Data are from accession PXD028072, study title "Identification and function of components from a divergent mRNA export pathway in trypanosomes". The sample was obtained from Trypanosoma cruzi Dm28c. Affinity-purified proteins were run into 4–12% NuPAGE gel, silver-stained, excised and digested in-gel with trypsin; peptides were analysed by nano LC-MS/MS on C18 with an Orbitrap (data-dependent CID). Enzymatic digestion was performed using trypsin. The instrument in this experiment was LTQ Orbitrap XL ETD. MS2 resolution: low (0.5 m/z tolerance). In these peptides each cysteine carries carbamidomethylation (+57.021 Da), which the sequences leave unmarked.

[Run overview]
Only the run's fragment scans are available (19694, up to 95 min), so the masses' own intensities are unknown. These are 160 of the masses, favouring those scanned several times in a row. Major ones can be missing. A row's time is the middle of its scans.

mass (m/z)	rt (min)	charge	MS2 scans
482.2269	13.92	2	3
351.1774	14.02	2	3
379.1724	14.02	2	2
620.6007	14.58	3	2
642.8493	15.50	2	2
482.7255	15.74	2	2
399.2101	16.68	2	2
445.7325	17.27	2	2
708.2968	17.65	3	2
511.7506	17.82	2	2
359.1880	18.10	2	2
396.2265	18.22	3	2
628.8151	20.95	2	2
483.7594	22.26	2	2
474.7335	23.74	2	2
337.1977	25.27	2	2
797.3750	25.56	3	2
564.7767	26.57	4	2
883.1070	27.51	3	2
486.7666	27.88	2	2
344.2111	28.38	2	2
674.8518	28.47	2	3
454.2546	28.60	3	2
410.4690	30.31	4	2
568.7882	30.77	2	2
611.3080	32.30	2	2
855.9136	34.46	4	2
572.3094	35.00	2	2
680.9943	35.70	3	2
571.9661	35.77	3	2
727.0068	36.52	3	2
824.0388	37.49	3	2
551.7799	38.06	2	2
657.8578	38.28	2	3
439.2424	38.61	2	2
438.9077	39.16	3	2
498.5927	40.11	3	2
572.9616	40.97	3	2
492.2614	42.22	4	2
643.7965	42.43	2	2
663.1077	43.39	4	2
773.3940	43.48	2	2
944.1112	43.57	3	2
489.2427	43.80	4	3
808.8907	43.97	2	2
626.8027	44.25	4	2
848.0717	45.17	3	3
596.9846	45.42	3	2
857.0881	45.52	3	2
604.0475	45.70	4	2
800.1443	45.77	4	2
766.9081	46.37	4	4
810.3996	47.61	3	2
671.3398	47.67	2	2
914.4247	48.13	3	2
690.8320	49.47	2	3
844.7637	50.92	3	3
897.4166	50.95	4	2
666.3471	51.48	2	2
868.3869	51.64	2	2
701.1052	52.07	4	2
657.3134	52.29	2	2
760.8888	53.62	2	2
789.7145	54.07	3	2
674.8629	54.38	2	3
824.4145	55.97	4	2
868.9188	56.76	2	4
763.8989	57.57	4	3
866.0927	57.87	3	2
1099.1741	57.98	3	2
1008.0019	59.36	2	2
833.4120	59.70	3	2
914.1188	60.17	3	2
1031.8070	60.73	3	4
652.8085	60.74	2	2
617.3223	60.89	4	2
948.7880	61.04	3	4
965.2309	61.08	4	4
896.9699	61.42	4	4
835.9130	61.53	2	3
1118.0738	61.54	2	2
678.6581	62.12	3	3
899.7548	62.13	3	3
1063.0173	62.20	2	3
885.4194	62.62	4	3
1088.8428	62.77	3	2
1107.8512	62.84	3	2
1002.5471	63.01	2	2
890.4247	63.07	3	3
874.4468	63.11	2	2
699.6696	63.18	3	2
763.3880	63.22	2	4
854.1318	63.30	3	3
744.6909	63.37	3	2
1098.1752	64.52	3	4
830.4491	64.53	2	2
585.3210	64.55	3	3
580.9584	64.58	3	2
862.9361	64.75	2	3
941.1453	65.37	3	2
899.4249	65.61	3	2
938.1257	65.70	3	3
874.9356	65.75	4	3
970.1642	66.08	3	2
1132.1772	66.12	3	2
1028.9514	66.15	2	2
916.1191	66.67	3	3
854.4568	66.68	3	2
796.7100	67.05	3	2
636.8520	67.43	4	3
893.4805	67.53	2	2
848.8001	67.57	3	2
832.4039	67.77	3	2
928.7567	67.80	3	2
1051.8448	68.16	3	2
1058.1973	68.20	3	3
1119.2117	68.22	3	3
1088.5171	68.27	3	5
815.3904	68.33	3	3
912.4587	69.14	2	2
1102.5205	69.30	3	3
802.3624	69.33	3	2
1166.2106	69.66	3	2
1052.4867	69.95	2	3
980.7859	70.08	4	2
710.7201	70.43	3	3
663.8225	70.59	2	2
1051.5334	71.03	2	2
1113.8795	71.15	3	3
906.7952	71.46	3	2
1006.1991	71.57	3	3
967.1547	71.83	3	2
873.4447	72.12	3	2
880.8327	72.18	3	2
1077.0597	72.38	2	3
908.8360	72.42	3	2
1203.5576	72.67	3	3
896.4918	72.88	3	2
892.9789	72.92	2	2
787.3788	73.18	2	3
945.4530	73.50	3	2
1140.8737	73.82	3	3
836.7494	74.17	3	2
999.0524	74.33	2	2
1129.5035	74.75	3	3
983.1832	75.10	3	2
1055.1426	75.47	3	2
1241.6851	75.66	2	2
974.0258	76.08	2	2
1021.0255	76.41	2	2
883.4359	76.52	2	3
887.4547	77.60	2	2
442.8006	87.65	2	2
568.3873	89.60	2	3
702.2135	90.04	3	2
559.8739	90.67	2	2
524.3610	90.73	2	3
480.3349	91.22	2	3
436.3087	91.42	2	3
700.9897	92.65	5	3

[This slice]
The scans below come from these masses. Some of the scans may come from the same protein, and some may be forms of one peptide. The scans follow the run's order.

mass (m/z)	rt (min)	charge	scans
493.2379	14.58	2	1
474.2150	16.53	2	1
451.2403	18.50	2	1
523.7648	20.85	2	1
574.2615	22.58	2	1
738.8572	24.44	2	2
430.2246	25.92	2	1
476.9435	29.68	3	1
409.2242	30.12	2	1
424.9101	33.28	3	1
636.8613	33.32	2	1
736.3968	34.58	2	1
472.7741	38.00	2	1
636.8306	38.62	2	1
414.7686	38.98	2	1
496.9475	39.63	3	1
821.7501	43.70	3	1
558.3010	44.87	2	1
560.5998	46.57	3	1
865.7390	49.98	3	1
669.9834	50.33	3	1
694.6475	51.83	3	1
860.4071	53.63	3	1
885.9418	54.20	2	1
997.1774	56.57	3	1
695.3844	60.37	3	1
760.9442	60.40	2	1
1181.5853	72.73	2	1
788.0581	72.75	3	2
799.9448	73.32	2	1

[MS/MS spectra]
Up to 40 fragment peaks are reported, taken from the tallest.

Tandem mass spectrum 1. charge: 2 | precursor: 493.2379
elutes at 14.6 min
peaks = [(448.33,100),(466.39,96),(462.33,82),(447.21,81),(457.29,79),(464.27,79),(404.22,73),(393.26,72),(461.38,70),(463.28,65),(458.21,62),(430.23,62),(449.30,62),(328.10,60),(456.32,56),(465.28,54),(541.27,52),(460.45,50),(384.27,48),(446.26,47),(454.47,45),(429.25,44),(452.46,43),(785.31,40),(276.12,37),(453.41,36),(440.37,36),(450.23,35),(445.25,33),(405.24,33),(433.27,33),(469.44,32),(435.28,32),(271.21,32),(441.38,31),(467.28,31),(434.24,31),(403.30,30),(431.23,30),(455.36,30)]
ID: AEDEHKTR [75%]
Fragment annotation: y2 (276.12) | y3 (404.22) | y4 (541.27) | y6 (785.31) | b4 (445.25)

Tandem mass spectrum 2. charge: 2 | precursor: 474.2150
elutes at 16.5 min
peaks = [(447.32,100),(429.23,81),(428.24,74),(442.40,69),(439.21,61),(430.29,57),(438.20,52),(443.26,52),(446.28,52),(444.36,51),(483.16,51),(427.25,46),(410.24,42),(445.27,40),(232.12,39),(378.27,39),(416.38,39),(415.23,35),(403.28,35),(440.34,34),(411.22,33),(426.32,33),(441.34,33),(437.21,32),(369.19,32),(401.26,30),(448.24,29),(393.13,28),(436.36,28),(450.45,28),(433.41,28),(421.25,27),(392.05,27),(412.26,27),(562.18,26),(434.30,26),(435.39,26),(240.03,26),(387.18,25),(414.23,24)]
ID: QQEDYHK [70%]
Fragment annotation: y3 (447.32) | y4 (562.18) | y3-H2O (429.23) | b2-NH3 (240.03) | b6^2+ or y6-H2O^2+ (401.26) | y3 isotope (448.24)

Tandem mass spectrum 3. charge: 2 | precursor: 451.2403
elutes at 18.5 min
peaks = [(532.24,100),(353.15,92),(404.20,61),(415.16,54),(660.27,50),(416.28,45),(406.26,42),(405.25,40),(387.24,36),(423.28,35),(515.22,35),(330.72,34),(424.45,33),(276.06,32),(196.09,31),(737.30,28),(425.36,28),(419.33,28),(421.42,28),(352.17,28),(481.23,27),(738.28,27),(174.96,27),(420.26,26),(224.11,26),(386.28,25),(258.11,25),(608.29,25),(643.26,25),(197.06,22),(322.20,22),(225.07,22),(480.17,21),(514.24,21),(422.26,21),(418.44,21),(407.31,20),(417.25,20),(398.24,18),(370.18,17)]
ID: QLQQQEK [99%]
Fragment annotation: y2 (276.06) | y3 (404.20) | y4 (532.24) | y5 (660.27) | y5^2+ (330.72) | y6^2+ (387.24) | b3 (370.18) | y4-H2O (514.24) | y5-NH3 (643.26) | b2-H2O (224.11) | b3-H2O (352.17) | b3-NH3 (353.15) | b4-H2O (480.17) | b4-NH3 (481.23) | b5-H2O (608.29) | b6-H2O (737.30)

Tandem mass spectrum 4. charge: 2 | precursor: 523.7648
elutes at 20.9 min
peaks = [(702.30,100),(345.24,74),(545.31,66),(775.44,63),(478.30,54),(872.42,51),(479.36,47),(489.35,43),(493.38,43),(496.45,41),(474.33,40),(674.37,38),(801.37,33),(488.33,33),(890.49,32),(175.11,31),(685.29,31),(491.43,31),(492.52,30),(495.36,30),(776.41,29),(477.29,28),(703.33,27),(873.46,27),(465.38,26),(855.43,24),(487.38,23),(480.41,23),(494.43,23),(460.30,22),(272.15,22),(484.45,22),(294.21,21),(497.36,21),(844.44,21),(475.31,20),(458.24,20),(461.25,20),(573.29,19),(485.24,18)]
ID: RDTEAEVAR [99%]
Fragment annotation: y1 (175.11) | y4 (474.33) | y5 (545.31) | y6 (674.37) | y7 (775.44) | y8 (890.49) | b2 (272.15) | b5 (573.29) | b6 (702.30) | b7 (801.37) | b8 (872.42) | b6-NH3 (685.29) | b8-NH3 (855.43) | a8 (844.44) | y3 or a3 (345.24) | b6 isotope (703.33) | y7 isotope (776.41) | b8 isotope (873.46)

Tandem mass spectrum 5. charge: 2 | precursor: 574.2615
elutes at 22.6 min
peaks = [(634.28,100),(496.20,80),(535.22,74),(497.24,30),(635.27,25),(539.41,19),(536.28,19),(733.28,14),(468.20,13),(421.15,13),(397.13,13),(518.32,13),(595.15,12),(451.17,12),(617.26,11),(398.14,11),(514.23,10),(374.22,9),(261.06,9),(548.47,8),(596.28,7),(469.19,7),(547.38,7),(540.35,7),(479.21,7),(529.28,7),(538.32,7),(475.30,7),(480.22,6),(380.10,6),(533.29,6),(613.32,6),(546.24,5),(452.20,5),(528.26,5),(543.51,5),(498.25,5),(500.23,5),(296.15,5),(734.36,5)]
ID: EGNNVVNCNK [99%]
Fragment annotation: y2 (261.06) | y3 (421.15) | y4 (535.22) | y5 (634.28) | y6 (733.28) | b5 (514.23) | b6 (613.32) | y5-NH3 (617.26) | b4-H2O (397.13) | b5-H2O (496.20) | b5-H2O isotope (497.24) | y4 isotope (536.28) | y5 isotope (635.27) | y6 isotope (734.36)

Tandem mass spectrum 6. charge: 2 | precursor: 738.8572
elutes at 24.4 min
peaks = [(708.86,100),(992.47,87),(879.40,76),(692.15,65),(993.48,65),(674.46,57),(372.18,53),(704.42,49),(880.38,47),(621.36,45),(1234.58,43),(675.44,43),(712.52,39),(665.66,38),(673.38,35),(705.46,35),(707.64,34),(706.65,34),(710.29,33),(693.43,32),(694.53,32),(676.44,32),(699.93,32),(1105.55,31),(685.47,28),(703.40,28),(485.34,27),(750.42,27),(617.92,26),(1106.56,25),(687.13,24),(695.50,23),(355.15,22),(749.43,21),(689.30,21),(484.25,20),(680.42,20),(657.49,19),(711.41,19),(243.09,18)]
ID: NQEIIEEHEHAK [99%]
Fragment annotation: y4 (484.25) | y5 (621.36) | y6 (750.42) | y7 (879.40) | y8 (992.47) | y9 (1105.55) | y10 (1234.58) | y10^2+ (617.92) | b2 (243.09) | b3 (372.18) | b4 (485.34) | b6-NH3 (710.29) | b3-NH3 or y3 (355.15) | b6-NH3 isotope (711.41) | y7 isotope (880.38) | y9 isotope (1106.56)

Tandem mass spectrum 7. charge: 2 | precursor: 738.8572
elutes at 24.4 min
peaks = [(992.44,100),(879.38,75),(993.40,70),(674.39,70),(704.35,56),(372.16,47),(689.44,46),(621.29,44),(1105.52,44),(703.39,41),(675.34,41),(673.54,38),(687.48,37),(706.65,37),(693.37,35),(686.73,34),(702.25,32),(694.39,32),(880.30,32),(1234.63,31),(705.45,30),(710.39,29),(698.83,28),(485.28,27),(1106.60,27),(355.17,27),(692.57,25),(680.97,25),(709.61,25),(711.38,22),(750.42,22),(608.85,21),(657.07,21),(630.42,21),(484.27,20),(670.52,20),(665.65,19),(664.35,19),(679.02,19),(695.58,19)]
Same precursor as scan 6 and at about the same time. Recurring here: scan 6's b4, y4, y5, y6, y7, y8, y9 and y10.
ID: NQEIIEEHEHAK [99%]
Fragment annotation: y3 (355.17) | y4 (484.27) | y5 (621.29) | y6 (750.42) | y7 (879.38) | y8 (992.44) | y9 (1105.52) | y10 (1234.63) | b3 (372.16) | b4 (485.28) | b10^2+ (630.42) | y10-H2O^2+ (608.85) | b6-NH3 (710.39) | y7 isotope (880.30) | y9 isotope (1106.60)

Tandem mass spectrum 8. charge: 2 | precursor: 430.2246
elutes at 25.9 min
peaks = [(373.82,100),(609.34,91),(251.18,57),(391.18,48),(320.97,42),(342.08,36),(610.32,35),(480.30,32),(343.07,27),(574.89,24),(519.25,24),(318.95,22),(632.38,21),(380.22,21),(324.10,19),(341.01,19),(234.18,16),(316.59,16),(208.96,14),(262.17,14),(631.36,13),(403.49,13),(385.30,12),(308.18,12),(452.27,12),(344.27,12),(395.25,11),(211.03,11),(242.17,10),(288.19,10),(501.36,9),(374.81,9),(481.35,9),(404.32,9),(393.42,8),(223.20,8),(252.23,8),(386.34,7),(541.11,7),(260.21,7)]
ID: LHEAFSR [98%]
Fragment annotation: y2 (262.17) | y4 (480.30) | y5 (609.34) | y6^2+ (373.82) | b2 (251.18) | b3 (380.22) | a2 (223.20) | y4 isotope (481.35) | y5 isotope (610.32)

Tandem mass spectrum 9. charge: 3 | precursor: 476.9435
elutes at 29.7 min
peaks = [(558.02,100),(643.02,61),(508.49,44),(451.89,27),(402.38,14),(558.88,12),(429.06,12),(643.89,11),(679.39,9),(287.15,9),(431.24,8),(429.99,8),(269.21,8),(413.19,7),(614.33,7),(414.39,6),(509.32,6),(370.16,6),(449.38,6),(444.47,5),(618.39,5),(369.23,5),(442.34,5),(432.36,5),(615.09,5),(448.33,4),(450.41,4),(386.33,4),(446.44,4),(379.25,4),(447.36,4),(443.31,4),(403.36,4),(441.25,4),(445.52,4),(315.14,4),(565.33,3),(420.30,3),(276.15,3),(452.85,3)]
ID: GSGIVIVGKDEAKR [99%]
Fragment annotation: y5 (618.39) | y7^2+ (402.38) | y8^2+ (451.89) | y9^2+ (508.49) | y10^2+ (558.02) | y12^2+ (643.02) | y12^3+ (429.06) | b4 (315.14) | a4 (287.15)

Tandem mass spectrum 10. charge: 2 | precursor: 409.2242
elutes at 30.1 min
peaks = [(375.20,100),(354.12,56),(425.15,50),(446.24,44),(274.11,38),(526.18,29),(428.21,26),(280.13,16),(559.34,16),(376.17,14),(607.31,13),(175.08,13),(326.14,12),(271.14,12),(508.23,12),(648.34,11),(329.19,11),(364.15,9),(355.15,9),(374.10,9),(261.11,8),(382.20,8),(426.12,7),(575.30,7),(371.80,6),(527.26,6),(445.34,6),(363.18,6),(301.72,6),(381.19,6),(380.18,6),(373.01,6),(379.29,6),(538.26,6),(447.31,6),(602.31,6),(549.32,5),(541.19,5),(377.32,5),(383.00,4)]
ID: EELATVR [90%]
Fragment annotation: y1 (175.08) | y2 (274.11) | y3 (375.20) | y4 (446.24) | y5 (559.34) | y5^2+ (280.13) | y4-H2O (428.21) | b3-H2O (354.12) | b4-H2O (425.15) | b5-H2O (526.18) | b3-H2O isotope (355.15) | y3 isotope (376.17) | b4-H2O isotope (426.12) | y4 isotope (447.31) | b5-H2O isotope (527.26)

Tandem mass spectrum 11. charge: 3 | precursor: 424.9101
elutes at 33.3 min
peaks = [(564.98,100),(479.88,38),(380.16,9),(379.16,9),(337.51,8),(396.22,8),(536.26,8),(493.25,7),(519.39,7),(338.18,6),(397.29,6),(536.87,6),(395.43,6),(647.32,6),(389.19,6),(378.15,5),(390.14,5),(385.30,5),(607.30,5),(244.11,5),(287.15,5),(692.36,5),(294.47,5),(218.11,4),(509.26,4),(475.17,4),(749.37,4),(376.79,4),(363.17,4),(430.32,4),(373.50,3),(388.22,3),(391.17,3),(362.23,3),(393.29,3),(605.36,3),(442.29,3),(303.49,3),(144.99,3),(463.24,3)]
Against scan 9, this peptide measures about 156.10 Da lighter. Moved by the same mass, divided by the ion's charge: that scan's y9^2+ to 430.32 (y8^2+ here), y10^2+ to 479.88 (y9^2+ here), y12^2+ to 564.98 (y11^2+ here).
ID: GSGIVIVGKDEAK [99%]
Fragment annotation: y2 (218.11) | y6 (647.32) | y8^2+ (430.32) | y9^2+ (479.88) | y11^2+ (564.98) | b2 (144.99) | b5-H2O (396.22)

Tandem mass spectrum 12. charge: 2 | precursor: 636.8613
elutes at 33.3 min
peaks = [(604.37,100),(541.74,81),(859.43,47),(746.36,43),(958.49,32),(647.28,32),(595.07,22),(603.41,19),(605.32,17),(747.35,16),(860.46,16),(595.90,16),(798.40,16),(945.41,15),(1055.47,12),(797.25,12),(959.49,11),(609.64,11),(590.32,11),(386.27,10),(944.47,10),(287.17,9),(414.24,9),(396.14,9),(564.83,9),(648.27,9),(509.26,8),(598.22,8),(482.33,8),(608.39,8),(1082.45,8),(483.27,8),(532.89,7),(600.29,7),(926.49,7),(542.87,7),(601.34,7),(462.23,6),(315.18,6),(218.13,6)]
Same neutral mass as scan 11, in a different charge state and at about the same time. Shared peaks include that scan's y2, y6 and y11^2+.
ID: GSGIVIVGKDEAK [99%]
Fragment annotation: y2 (218.13) | y4 (462.23) | y5 (590.32) | y6 (647.28) | y7 (746.36) | y8 (859.43) | y9 (958.49) | y11^2+ (564.83) | b4 (315.18) | b5 (414.24) | b10 (926.49) | b11 (1055.47) | b5-H2O (396.14) | b6-H2O (509.26) | a4 (287.17) | a5 (386.27) | y6 isotope (648.27) | y7 isotope (747.35) | y8 isotope (860.46) | y9 isotope (959.49)

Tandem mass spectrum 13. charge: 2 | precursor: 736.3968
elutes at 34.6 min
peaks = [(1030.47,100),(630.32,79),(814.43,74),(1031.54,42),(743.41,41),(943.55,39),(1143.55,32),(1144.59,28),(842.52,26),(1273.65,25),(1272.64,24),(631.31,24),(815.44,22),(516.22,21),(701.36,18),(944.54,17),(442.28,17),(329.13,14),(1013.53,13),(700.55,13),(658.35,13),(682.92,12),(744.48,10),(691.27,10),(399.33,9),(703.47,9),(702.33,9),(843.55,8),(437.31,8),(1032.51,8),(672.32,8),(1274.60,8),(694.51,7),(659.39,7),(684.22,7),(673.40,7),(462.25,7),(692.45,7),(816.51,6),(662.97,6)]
ID: AKEISEAINNNIR [99%]
Fragment annotation: y4 (516.22) | y5 (630.32) | y6 (743.41) | y7 (814.43) | y8 (943.55) | y9 (1030.47) | y10 (1143.55) | y11 (1272.64) | b3 (329.13) | b4 (442.28) | b6 (658.35) | b8 (842.52) | y9-NH3 (1013.53) | a7 or y12^2+ (701.36) | y5 isotope (631.31) | b6 isotope (659.39) | y6 isotope (744.48) | y7 isotope (815.44) | b8 isotope (843.55) | y8 isotope (944.54) | y9 isotope (1031.54) | y10 isotope (1144.59)

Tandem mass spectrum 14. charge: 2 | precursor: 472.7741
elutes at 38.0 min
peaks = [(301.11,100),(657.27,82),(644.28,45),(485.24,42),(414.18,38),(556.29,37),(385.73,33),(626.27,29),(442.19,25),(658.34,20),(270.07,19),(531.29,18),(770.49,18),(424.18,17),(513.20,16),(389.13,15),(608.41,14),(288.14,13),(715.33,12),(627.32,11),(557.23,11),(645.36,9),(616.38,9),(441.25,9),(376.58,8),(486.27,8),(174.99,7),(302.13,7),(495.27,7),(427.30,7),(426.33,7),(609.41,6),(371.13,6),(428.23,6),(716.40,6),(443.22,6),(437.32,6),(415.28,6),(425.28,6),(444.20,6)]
ID: SSITAAIPGK [99%]
Fragment annotation: y3 (301.11) | y4 (414.18) | y5 (485.24) | y6 (556.29) | y7 (657.27) | y8 (770.49) | y8^2+ (385.73) | b2 (174.99) | b3 (288.14) | b4 (389.13) | b6 (531.29) | b7 (644.28) | b3-H2O (270.07) | b4-H2O (371.13) | b5-H2O (442.19) | b6-H2O (513.20) | b7-H2O (626.27) | y4 isotope (415.28) | b5-H2O isotope (443.22) | y5 isotope (486.27) | y6 isotope (557.23) | b7-H2O isotope (627.32) | b7 isotope (645.36) | y7 isotope (658.34)

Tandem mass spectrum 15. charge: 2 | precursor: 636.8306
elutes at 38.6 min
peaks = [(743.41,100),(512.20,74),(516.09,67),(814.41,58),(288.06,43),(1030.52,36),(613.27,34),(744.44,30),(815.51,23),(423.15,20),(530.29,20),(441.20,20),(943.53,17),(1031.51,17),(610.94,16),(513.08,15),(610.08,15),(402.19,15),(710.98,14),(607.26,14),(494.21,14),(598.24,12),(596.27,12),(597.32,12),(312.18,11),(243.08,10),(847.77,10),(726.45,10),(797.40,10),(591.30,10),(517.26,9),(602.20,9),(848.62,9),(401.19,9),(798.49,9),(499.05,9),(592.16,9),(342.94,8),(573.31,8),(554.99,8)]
Relative to scan 13, this peptide measures about 199.13 Da lighter. Shared peaks include scan 13's y6, y7, y8 and y9. Moved by the same mass: scan 13's b4 to 243.08 (b2 here).
ID: EISEAINNNIR [99%]
Fragment annotation: y2 (288.06) | y3 (402.19) | y6 (743.41) | y7 (814.41) | y8 (943.53) | y9 (1030.52) | b2 (243.08) | b5 (530.29) | y5-NH3 (613.27) | y7-NH3 (797.40) | b3-H2O (312.18) | b4-H2O (441.20) | b5-H2O (512.20) | y9^2+ or y4 (516.09) | b5-H2O isotope (513.08) | y6 isotope (744.44) | y7 isotope (815.51) | y9 isotope (1031.51)

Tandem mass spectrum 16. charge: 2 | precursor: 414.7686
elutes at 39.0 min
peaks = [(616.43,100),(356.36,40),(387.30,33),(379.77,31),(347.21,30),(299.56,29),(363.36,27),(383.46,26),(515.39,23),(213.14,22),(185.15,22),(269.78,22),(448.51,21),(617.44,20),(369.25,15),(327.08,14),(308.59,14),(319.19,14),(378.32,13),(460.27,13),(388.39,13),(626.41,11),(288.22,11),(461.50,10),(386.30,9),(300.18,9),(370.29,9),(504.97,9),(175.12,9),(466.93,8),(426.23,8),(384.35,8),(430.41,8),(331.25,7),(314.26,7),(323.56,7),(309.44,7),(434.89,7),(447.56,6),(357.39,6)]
ID: VLTQVLR [80%]
Fragment annotation: y1 (175.12) | y2 (288.22) | y3 (387.30) | y4 (515.39) | y5 (616.43) | b2 (213.14) | b3 (314.26) | y3-H2O (369.25) | y6-H2O^2+ (356.36) | a2 (185.15) | a6 (626.41) | y5 isotope (617.44)

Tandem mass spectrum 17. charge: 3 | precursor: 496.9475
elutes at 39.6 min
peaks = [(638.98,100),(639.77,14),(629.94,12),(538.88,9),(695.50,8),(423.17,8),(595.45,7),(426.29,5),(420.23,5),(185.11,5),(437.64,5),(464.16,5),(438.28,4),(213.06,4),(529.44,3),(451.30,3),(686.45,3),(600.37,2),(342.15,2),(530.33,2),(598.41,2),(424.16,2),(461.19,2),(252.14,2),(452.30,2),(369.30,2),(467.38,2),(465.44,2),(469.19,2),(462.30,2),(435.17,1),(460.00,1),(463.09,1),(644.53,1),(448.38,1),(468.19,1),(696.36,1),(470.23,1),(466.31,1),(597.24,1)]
ID: VLSLSDHHALLQR [99%]
Fragment annotation: y4 (529.44) | y5 (600.37) | y9^2+ (538.88) | y10^2+ (595.45) | y11^2+ (638.98) | y12^2+ (695.50) | b2 (213.06) | y11-H2O^2+ (629.94) | a2 (185.11)

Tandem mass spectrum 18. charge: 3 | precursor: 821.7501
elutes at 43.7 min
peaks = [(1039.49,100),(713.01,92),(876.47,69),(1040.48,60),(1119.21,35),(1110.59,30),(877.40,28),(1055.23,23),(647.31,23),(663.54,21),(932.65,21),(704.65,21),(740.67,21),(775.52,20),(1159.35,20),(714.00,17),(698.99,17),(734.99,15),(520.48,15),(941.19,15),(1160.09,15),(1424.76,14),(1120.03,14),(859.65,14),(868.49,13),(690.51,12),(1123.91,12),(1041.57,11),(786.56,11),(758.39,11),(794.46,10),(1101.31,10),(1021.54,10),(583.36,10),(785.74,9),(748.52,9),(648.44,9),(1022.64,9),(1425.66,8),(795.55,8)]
ID: LIQDLQQEKDNVYTQNSDLAK [99%]
Fragment annotation: y6 (647.31) | y7 (775.52) | y8 (876.47) | y9 (1039.49) | y9^2+ (520.48) | y13^2+ (748.52) | y16^2+ (941.19) | y18^2+ (1055.23) | y19^2+ (1119.21) | b5 (583.36) | b11^2+ (663.54) | b12 (1424.76) | b12^2+ (713.01) | b13^2+ (794.46) | b19^2+ (1123.91) | b20^2+ (1159.35) | y7-NH3 (758.39) | y9-H2O (1021.54) | y6 isotope (648.44) | y8 isotope (877.40) | y9 isotope (1040.48) | b12 isotope (1425.66)

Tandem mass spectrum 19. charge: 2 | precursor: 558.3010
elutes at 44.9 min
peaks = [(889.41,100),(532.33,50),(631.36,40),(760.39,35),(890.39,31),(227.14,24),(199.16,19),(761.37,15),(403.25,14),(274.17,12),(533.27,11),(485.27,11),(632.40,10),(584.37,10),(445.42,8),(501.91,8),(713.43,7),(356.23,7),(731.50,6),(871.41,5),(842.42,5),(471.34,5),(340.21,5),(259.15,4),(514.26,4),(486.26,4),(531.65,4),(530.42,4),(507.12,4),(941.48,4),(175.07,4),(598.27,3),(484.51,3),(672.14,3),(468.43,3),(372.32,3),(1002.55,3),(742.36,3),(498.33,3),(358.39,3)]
ID: LLEEVEEVR [99%]
Fragment annotation: y1 (175.07) | y2 (274.17) | y3 (403.25) | y4 (532.33) | y5 (631.36) | y6 (760.39) | y7 (889.41) | y7^2+ (445.42) | y8 (1002.55) | y8^2+ (501.91) | b2 (227.14) | b3 (356.23) | b4 (485.27) | b5 (584.37) | b6 (713.43) | b7 (842.42) | b8 (941.48) | y4-H2O (514.26) | y6-H2O (742.36) | y7-H2O (871.41) | a2 (199.16) | b4 isotope (486.26) | y4 isotope (533.27) | y5 isotope (632.40) | y6 isotope (761.37) | y7 isotope (890.39)

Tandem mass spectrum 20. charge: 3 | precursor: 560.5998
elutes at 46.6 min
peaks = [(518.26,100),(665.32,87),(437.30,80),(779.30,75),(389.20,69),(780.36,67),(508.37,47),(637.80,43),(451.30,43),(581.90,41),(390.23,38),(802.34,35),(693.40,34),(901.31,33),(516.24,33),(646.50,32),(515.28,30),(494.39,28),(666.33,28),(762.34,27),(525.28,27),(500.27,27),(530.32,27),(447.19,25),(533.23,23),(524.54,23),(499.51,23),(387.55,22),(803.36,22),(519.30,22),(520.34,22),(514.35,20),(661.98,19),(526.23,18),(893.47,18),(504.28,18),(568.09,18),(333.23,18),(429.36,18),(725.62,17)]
ID: LIHDCYVNFEVDR [90%]
Fragment annotation: y3 (389.20) | y4 (518.26) | y5 (665.32) | y5^2+ (333.23) | y6 (779.30) | b6 (802.34) | b7^2+ (451.30) | b8^2+ (508.37) | b9^2+ (581.90) | b10^2+ (646.50) | y4-H2O (500.27) | y6-NH3 (762.34) | y4 isotope (519.30) | y5 isotope (666.33) | b6 isotope (803.36)

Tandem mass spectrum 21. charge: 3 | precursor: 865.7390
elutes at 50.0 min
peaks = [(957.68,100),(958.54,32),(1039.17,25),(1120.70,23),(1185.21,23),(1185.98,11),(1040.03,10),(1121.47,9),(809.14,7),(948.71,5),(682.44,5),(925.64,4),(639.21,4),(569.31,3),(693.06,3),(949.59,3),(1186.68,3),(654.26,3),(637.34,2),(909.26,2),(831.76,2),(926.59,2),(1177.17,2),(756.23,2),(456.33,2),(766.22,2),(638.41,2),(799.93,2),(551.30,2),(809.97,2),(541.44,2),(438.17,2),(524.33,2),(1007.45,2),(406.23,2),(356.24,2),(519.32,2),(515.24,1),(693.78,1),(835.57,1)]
ID: LLEYYPTVENSM[Oxidation]DEHQDIINR [90%]
Fragment annotation: y13^2+ (809.14) | y15^2+ (909.26) | y16^2+ (957.68) | y17^2+ (1039.17) | y17^3+ (693.06) | y18^2+ (1120.70) | y19^2+ (1185.21) | b3 (356.24) | b4 (519.32) | b5 (682.44) | a5 (654.26)

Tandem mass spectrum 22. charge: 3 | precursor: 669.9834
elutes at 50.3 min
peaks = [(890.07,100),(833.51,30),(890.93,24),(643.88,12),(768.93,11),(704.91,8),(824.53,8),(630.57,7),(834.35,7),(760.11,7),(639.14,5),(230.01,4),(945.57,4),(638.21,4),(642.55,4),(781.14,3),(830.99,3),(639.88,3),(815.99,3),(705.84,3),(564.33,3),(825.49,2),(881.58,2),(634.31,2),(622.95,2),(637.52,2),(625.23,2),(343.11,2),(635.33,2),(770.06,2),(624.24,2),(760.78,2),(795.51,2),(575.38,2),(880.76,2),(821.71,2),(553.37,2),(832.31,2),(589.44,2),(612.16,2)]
ID: TQLEQMEEQMEEIKNK [90%]
Fragment annotation: y11^2+ (704.91) | y12^2+ (768.93) | y13^2+ (833.51) | y14^2+ (890.07) | b2 (230.01) | b3 (343.11)

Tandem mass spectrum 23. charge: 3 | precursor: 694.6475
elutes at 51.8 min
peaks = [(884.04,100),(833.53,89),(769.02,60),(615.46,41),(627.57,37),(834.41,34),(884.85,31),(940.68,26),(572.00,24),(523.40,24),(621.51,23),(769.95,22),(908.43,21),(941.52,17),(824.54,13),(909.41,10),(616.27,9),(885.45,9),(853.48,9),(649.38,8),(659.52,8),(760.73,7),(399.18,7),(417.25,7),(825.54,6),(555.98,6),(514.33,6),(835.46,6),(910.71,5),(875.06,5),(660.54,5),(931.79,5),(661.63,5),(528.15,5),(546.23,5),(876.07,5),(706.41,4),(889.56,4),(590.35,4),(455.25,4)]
ID: SDLTECFSPHPGAYFEPK [90%]
Fragment annotation: y8 (908.43) | y9^2+ (523.40) | y10^2+ (572.00) | y11^2+ (615.46) | y13^2+ (769.02) | y14^2+ (833.53) | y15^2+ (884.04) | y16^2+ (940.68) | b4 (417.25) | b5 (546.23) | b6 (706.41) | b7 (853.48) | y14-H2O^2+ (824.54) | b4-H2O (399.18) | y16^3+ or b11-H2O^2+ (627.57) | y8 isotope (909.41)

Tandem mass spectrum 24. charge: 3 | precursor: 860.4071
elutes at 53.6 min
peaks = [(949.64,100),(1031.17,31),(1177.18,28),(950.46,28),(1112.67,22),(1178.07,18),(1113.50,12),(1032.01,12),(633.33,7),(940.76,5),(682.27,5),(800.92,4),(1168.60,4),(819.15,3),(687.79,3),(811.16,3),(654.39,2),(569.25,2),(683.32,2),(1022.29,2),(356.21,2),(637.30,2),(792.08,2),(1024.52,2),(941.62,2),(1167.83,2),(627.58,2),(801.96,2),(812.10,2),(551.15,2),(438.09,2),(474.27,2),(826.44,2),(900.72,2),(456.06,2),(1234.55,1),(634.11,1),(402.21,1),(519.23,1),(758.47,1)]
Against scan 21, the neutral mass is about 16.00 Da lighter. Recurring here: scan 21's b5. Moved by the same mass, divided by the ion's charge: scan 21's y13^2+ to 800.92, y16^2+ to 949.64, y17^2+ to 1031.17, y17^3+ to 687.79, y18^2+ to 1112.67.
ID: LLEYYPTVENSMDEHQDIINR [90%]
Fragment annotation: y13^2+ (800.92) | y16^2+ (949.64) | y16^3+ (633.33) | y17^2+ (1031.17) | y17^3+ (687.79) | y18^2+ (1112.67) | y19^2+ (1177.18) | b5 (682.27) | a5 (654.39) | b5 isotope (683.32)

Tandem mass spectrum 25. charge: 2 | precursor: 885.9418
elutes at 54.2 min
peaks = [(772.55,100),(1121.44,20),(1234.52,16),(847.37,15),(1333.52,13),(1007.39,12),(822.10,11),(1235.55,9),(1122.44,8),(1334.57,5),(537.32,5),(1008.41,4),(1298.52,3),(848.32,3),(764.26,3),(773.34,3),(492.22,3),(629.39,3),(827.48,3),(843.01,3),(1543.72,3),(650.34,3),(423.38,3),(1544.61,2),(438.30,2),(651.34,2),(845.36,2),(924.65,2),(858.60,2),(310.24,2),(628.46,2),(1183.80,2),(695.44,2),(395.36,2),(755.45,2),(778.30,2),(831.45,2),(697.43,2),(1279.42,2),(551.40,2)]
ID: GAVPIVINCPEEMDVK [99%]
Fragment annotation: y4 (492.22) | y7 (847.37) | y8 (1007.39) | y9 (1121.44) | y10 (1234.52) | y11 (1333.52) | y13 (1543.72) | y13^2+ (772.55) | y14^2+ (822.10) | b5 (438.30) | b6 (537.32) | b7 (650.34) | y7 isotope (848.32) | y8 isotope (1008.41) | y9 isotope (1122.44) | y10 isotope (1235.55) | y11 isotope (1334.57) | y13 isotope (1544.61)

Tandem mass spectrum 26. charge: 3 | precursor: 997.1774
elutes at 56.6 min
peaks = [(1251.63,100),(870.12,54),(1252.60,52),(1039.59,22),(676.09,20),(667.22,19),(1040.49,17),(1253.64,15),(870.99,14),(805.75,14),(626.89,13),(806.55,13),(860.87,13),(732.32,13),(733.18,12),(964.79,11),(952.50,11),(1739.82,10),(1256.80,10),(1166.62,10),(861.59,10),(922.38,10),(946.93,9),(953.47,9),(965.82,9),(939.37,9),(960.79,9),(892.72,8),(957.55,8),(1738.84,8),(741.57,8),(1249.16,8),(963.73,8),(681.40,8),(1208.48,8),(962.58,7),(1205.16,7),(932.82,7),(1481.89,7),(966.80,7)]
ID: LFDRPPPETLTTIEQPDPYTTVTTTR [90%]
Fragment annotation: y9 (1039.59) | y11 (1251.63) | b8 (952.50) | b10 (1166.62) | b13 (1481.89) | b13^2+ (741.57) | b14^2+ (805.75) | b15 (1738.84) | b15^2+ (870.12) | b22^2+ (1256.80) | b13-H2O^2+ (732.32) | b15-H2O^2+ (860.87) | y9 isotope (1040.49) | y11 isotope (1252.60) | b15 isotope (1739.82)

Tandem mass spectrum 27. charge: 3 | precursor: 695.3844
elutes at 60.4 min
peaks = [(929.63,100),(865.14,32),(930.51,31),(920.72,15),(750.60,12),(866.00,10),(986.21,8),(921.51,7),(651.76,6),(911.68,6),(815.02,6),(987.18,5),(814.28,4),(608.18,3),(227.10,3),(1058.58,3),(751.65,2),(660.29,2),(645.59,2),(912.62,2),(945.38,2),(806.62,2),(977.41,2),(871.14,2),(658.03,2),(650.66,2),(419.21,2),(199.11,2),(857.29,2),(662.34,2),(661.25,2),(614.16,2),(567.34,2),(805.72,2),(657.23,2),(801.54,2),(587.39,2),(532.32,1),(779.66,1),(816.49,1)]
ID: LLETQISQILEQQHLYK [50%]; or LLETQISQIIEQQHLYK [50%]
Mass alone cannot separate the I and L versions.
Fragment annotation, assuming the first: y7 (945.38) | y8 (1058.58) | y12^2+ (750.60) | y13^2+ (814.28) | y14^2+ (865.14) | y15^2+ (929.63) | y16^2+ (986.21) | b2 (227.10) | y15-H2O^2+ (920.72)

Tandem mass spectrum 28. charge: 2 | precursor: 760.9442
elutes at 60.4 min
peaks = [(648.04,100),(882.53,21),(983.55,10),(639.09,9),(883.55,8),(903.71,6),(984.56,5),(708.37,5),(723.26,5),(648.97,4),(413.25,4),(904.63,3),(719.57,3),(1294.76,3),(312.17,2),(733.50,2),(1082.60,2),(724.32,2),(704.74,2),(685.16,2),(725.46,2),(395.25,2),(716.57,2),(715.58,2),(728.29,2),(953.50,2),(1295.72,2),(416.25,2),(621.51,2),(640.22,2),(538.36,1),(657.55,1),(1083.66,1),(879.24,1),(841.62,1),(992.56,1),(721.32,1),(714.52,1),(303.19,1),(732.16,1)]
ID: LLPDVTPQQILAGR [99%]
Fragment annotation: y3 (303.19) | y4 (416.25) | y8 (882.53) | y9 (983.55) | y10 (1082.60) | y12 (1294.76) | y12^2+ (648.04) | b5 (538.36) | b9 (992.56) | y12-H2O^2+ (639.09) | a7 (708.37) | y8 isotope (883.55) | y9 isotope (984.56) | y10 isotope (1083.66) | y12 isotope (1295.72)

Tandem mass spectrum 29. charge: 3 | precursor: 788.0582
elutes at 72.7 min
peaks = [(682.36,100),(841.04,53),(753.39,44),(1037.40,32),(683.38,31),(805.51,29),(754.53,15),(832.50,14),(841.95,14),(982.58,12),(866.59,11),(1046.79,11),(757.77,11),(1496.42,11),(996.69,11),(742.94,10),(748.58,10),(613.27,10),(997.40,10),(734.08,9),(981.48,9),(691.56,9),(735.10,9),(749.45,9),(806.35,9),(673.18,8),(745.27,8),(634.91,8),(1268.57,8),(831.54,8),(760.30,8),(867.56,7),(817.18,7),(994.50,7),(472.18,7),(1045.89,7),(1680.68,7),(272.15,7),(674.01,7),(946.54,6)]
ID: ADSDTCLSFAEAIDIAPITVPR [90%]
Fragment annotation: y2 (272.15) | y6 (682.36) | y7 (753.39) | y8 (866.59) | y9 (981.48) | b9 (997.40) | b12 (1268.57) | b12^2+ (634.91) | b13^2+ (691.56) | b14 (1496.42) | b15^2+ (805.51) | b16 (1680.68) | b16^2+ (841.04) | b19^2+ (996.69) | b20^2+ (1045.89) | b7-H2O (745.27) | b20-H2O^2+ (1037.40) | b14^2+ or y14-NH3^2+ (748.58) | y7 isotope (754.53) | y8 isotope (867.56)

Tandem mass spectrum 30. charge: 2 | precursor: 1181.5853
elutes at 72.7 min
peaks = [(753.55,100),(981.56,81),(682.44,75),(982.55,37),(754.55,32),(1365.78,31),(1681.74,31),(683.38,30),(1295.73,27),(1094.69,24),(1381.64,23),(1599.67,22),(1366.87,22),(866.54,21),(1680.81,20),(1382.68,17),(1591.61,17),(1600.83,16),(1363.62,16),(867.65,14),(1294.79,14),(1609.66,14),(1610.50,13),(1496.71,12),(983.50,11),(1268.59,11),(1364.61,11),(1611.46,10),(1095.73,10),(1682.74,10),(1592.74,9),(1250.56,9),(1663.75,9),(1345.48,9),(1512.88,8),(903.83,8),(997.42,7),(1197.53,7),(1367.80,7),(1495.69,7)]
Same neutral mass as scan 29, in a different charge state and at about the same time. Shared peaks include scan 29's b9, b12, b14, b16, y6, y7, y8 and y9.
ID: ADSDTCLSFAEAIDIAPITVPR [90%]
Fragment annotation: y6 (682.44) | y7 (753.55) | y8 (866.54) | y9 (981.56) | y10 (1094.69) | y12 (1294.79) | y13 (1365.78) | y14 (1512.88) | b9 (997.42) | b11 (1197.53) | b12 (1268.59) | b13 (1381.64) | b14 (1496.71) | b15 (1609.66) | b16 (1680.81) | y14-NH3 (1495.69) | b12-H2O (1250.56) | b13-H2O (1363.62) | b15-H2O (1591.61) | y6 isotope (683.38) | y7 isotope (754.55) | y8 isotope (867.65) | y9 isotope (982.55) | y10 isotope (1095.73) | b13-H2O isotope (1364.61) | y13 isotope (1366.87) | b13 isotope (1382.68) | b15-H2O isotope (1592.74) | b15 isotope (1610.50)

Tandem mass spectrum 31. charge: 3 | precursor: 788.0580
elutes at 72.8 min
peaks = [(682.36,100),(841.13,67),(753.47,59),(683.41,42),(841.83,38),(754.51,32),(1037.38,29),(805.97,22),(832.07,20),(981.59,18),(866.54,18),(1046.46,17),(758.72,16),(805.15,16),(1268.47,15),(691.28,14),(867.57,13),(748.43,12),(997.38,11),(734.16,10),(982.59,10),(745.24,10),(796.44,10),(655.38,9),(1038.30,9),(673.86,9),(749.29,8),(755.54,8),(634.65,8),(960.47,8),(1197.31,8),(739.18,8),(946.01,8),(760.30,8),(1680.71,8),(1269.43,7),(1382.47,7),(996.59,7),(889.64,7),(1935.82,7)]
Same precursor as scan 29 and at about the same time. Shared peaks include scan 29's b15^2+, b16, b16^2+, b19^2+, y6, y7, y8 and y9.
ID: ADSDTCLSFAEAIDIAPITVPR [90%]
Fragment annotation: y6 (682.36) | y7 (753.47) | y8 (866.54) | y9 (981.59) | b9 (997.38) | b12 (1268.47) | b12^2+ (634.65) | b13^2+ (691.28) | b15^2+ (805.15) | b16 (1680.71) | b16^2+ (841.13) | b17^2+ (889.64) | b18^2+ (946.01) | b19^2+ (996.59) | b20^2+ (1046.46) | b7-H2O (745.24) | b15-H2O^2+ (796.44) | b16-H2O^2+ (832.07) | y7 isotope (754.51) | y8 isotope (867.57) | y9 isotope (982.59) | b12 isotope (1269.43)

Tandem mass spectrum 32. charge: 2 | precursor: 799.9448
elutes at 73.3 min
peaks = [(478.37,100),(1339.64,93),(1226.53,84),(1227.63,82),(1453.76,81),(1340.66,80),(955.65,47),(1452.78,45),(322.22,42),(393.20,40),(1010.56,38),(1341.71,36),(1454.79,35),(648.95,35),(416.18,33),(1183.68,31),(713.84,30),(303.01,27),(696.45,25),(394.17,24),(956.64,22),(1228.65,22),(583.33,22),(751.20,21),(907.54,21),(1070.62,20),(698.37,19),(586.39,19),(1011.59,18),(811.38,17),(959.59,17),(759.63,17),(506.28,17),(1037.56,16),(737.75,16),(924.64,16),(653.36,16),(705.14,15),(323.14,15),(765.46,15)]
ID: [Acetyl]-MEIIDRPLSELIK [99%]
Fragment annotation: y8 (955.65) | y8^2+ (478.37) | y9 (1070.62) | y10 (1183.68) | y11^2+ (648.95) | b2 (303.01) | b3 (416.18) | b8 (1010.56) | b10 (1226.53) | b11 (1339.64) | b12 (1452.78) | y10-H2O^2+ (583.33) | y8 isotope (956.64) | b8 isotope (1011.59) | b11 isotope (1340.66)

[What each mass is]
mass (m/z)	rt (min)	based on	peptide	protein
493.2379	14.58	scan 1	AEDEHKTR (uncertain)	a variant or close relative of Flagellar attachment zone protein 1 conserved domain-containing protein (A0A2V2V4Z1), if the peptide is right
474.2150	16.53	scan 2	QQEDYHK (uncertain)	Flagellar attachment zone protein 1 conserved domain-containing protein (A0A2V2V4Z1), if the peptide is right
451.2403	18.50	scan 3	QLQQQEK	Flagellar attachment zone protein 1 conserved domain-containing protein (A0A2V2V4Z1)
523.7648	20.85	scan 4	RDTEAEVAR	Flagellar attachment zone protein 1 conserved domain-containing protein (A0A2V2V4Z1)
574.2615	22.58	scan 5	EGNNVVNCNK	Flagellar attachment zone protein 1 conserved domain-containing protein (A0A2V2V4Z1)
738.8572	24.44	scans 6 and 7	NQEIIEEHEHAK	Flagellar attachment zone protein 1 conserved domain-containing protein (A0A2V2V4Z1)
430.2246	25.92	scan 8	LHEAFSR	Flagellar attachment zone protein 1 conserved domain-containing protein (A0A2V2V4Z1)
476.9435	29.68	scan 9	GSGIVIVGKDEAKR	Flagellar attachment zone protein 1 conserved domain-containing protein (A0A2V2V4Z1)
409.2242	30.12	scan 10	EELATVR	Flagellar attachment zone protein 1 conserved domain-containing protein (A0A2V2V4Z1)
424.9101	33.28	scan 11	GSGIVIVGKDEAK	Flagellar attachment zone protein 1 conserved domain-containing protein (A0A2V2V4Z1)
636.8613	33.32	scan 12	GSGIVIVGKDEAK	Flagellar attachment zone protein 1 conserved domain-containing protein (A0A2V2V4Z1)
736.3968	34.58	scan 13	AKEISEAINNNIR	Flagellar attachment zone protein 1 conserved domain-containing protein (A0A2V2V4Z1)
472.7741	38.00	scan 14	SSITAAIPGK	Flagellar attachment zone protein 1 conserved domain-containing protein (A0A2V2V4Z1)
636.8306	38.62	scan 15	EISEAINNNIR	Flagellar attachment zone protein 1 conserved domain-containing protein (A0A2V2V4Z1)
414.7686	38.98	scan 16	VLTQVLR (uncertain)	Retrotransposon hot spot (RHS) protein (V5B5A2), if the peptide is right
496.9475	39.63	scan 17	VLSLSDHHALLQR	Flagellar attachment zone protein 1 conserved domain-containing protein (A0A2V2V4Z1)
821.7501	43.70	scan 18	LIQDLQQEKDNVYTQNSDLAK	Flagellar attachment zone protein 1 conserved domain-containing protein (A0A2V2V4Z1)
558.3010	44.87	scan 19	LLEEVEEVR	Flagellar attachment zone protein 1 conserved domain-containing protein (A0A2V2V4Z1)
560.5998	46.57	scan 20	LIHDCYVNFEVDR	Retrotransposon hot spot (RHS) protein (V5B5A2)
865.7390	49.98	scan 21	LLEYYPTVENSM[Oxidation]DEHQDIINR	Flagellar attachment zone protein 1 conserved domain-containing protein (A0A2V2V4Z1)
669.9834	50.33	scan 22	TQLEQMEEQMEEIKNK	Flagellar attachment zone protein 1 conserved domain-containing protein (A0A2V2V4Z1)
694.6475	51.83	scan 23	SDLTECFSPHPGAYFEPK	Retrotransposon hot spot (RHS) protein (V5B5A2)
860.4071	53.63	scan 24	LLEYYPTVENSMDEHQDIINR	Flagellar attachment zone protein 1 conserved domain-containing protein (A0A2V2V4Z1)
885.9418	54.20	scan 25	GAVPIVINCPEEMDVK	Retrotransposon hot spot (RHS) protein (V5B5A2)
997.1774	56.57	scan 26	LFDRPPPETLTTIEQPDPYTTVTTTR	Flagellar radial spoke component (V5BDZ5)
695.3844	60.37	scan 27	LLETQISQILEQQHLYK (I or L uncertain)	Flagellar attachment zone protein 1 conserved domain-containing protein (A0A2V2V4Z1)
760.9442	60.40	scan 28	LLPDVTPQQILAGR	Flagellar radial spoke component (V5BDZ5)
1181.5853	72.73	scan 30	ADSDTCLSFAEAIDIAPITVPR	Flagellar attachment zone protein 1 conserved domain-containing protein (A0A2V2V4Z1)
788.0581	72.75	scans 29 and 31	ADSDTCLSFAEAIDIAPITVPR	Flagellar attachment zone protein 1 conserved domain-containing protein (A0A2V2V4Z1)
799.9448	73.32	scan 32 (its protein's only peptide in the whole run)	[Acetyl]-MEIIDRPLSELIK	Uncharacterized protein (A0A2V2VKB0) (rests on one peptide)

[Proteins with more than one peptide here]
- Scans 3, 4, 5, 6, 7, 8, 9, 10, 11, 12, 13, 14, 15, 17, 18, 19, 21, 22, 24, 27, 29, 30 and 31: 18 peptides of Flagellar attachment zone protein 1 conserved domain-containing protein (C4B63_49g71, A0A2V2V4Z1). These scans cover residues 64-76, 114-129, 140-155, 201-221, 276-288, 292-364, 400-420, 477-483, 494-509 and 521-532 of its 4098 residues. Scans 1 and 2 may belong here too.
- Scans 20, 23 and 25: 3 peptides of Retrotransposon hot spot (RHS) protein (TCDM_11283, V5B5A2). These scans cover residues 455-467, 474-491 and 610-625 of its 965 residues. Scan 16 may belong here too.
- Scans 26 and 28: 2 peptides of Flagellar radial spoke component (TCDM_07764, V5BDZ5). These scans cover residues 146-171 and 294-307 of its 645 residues.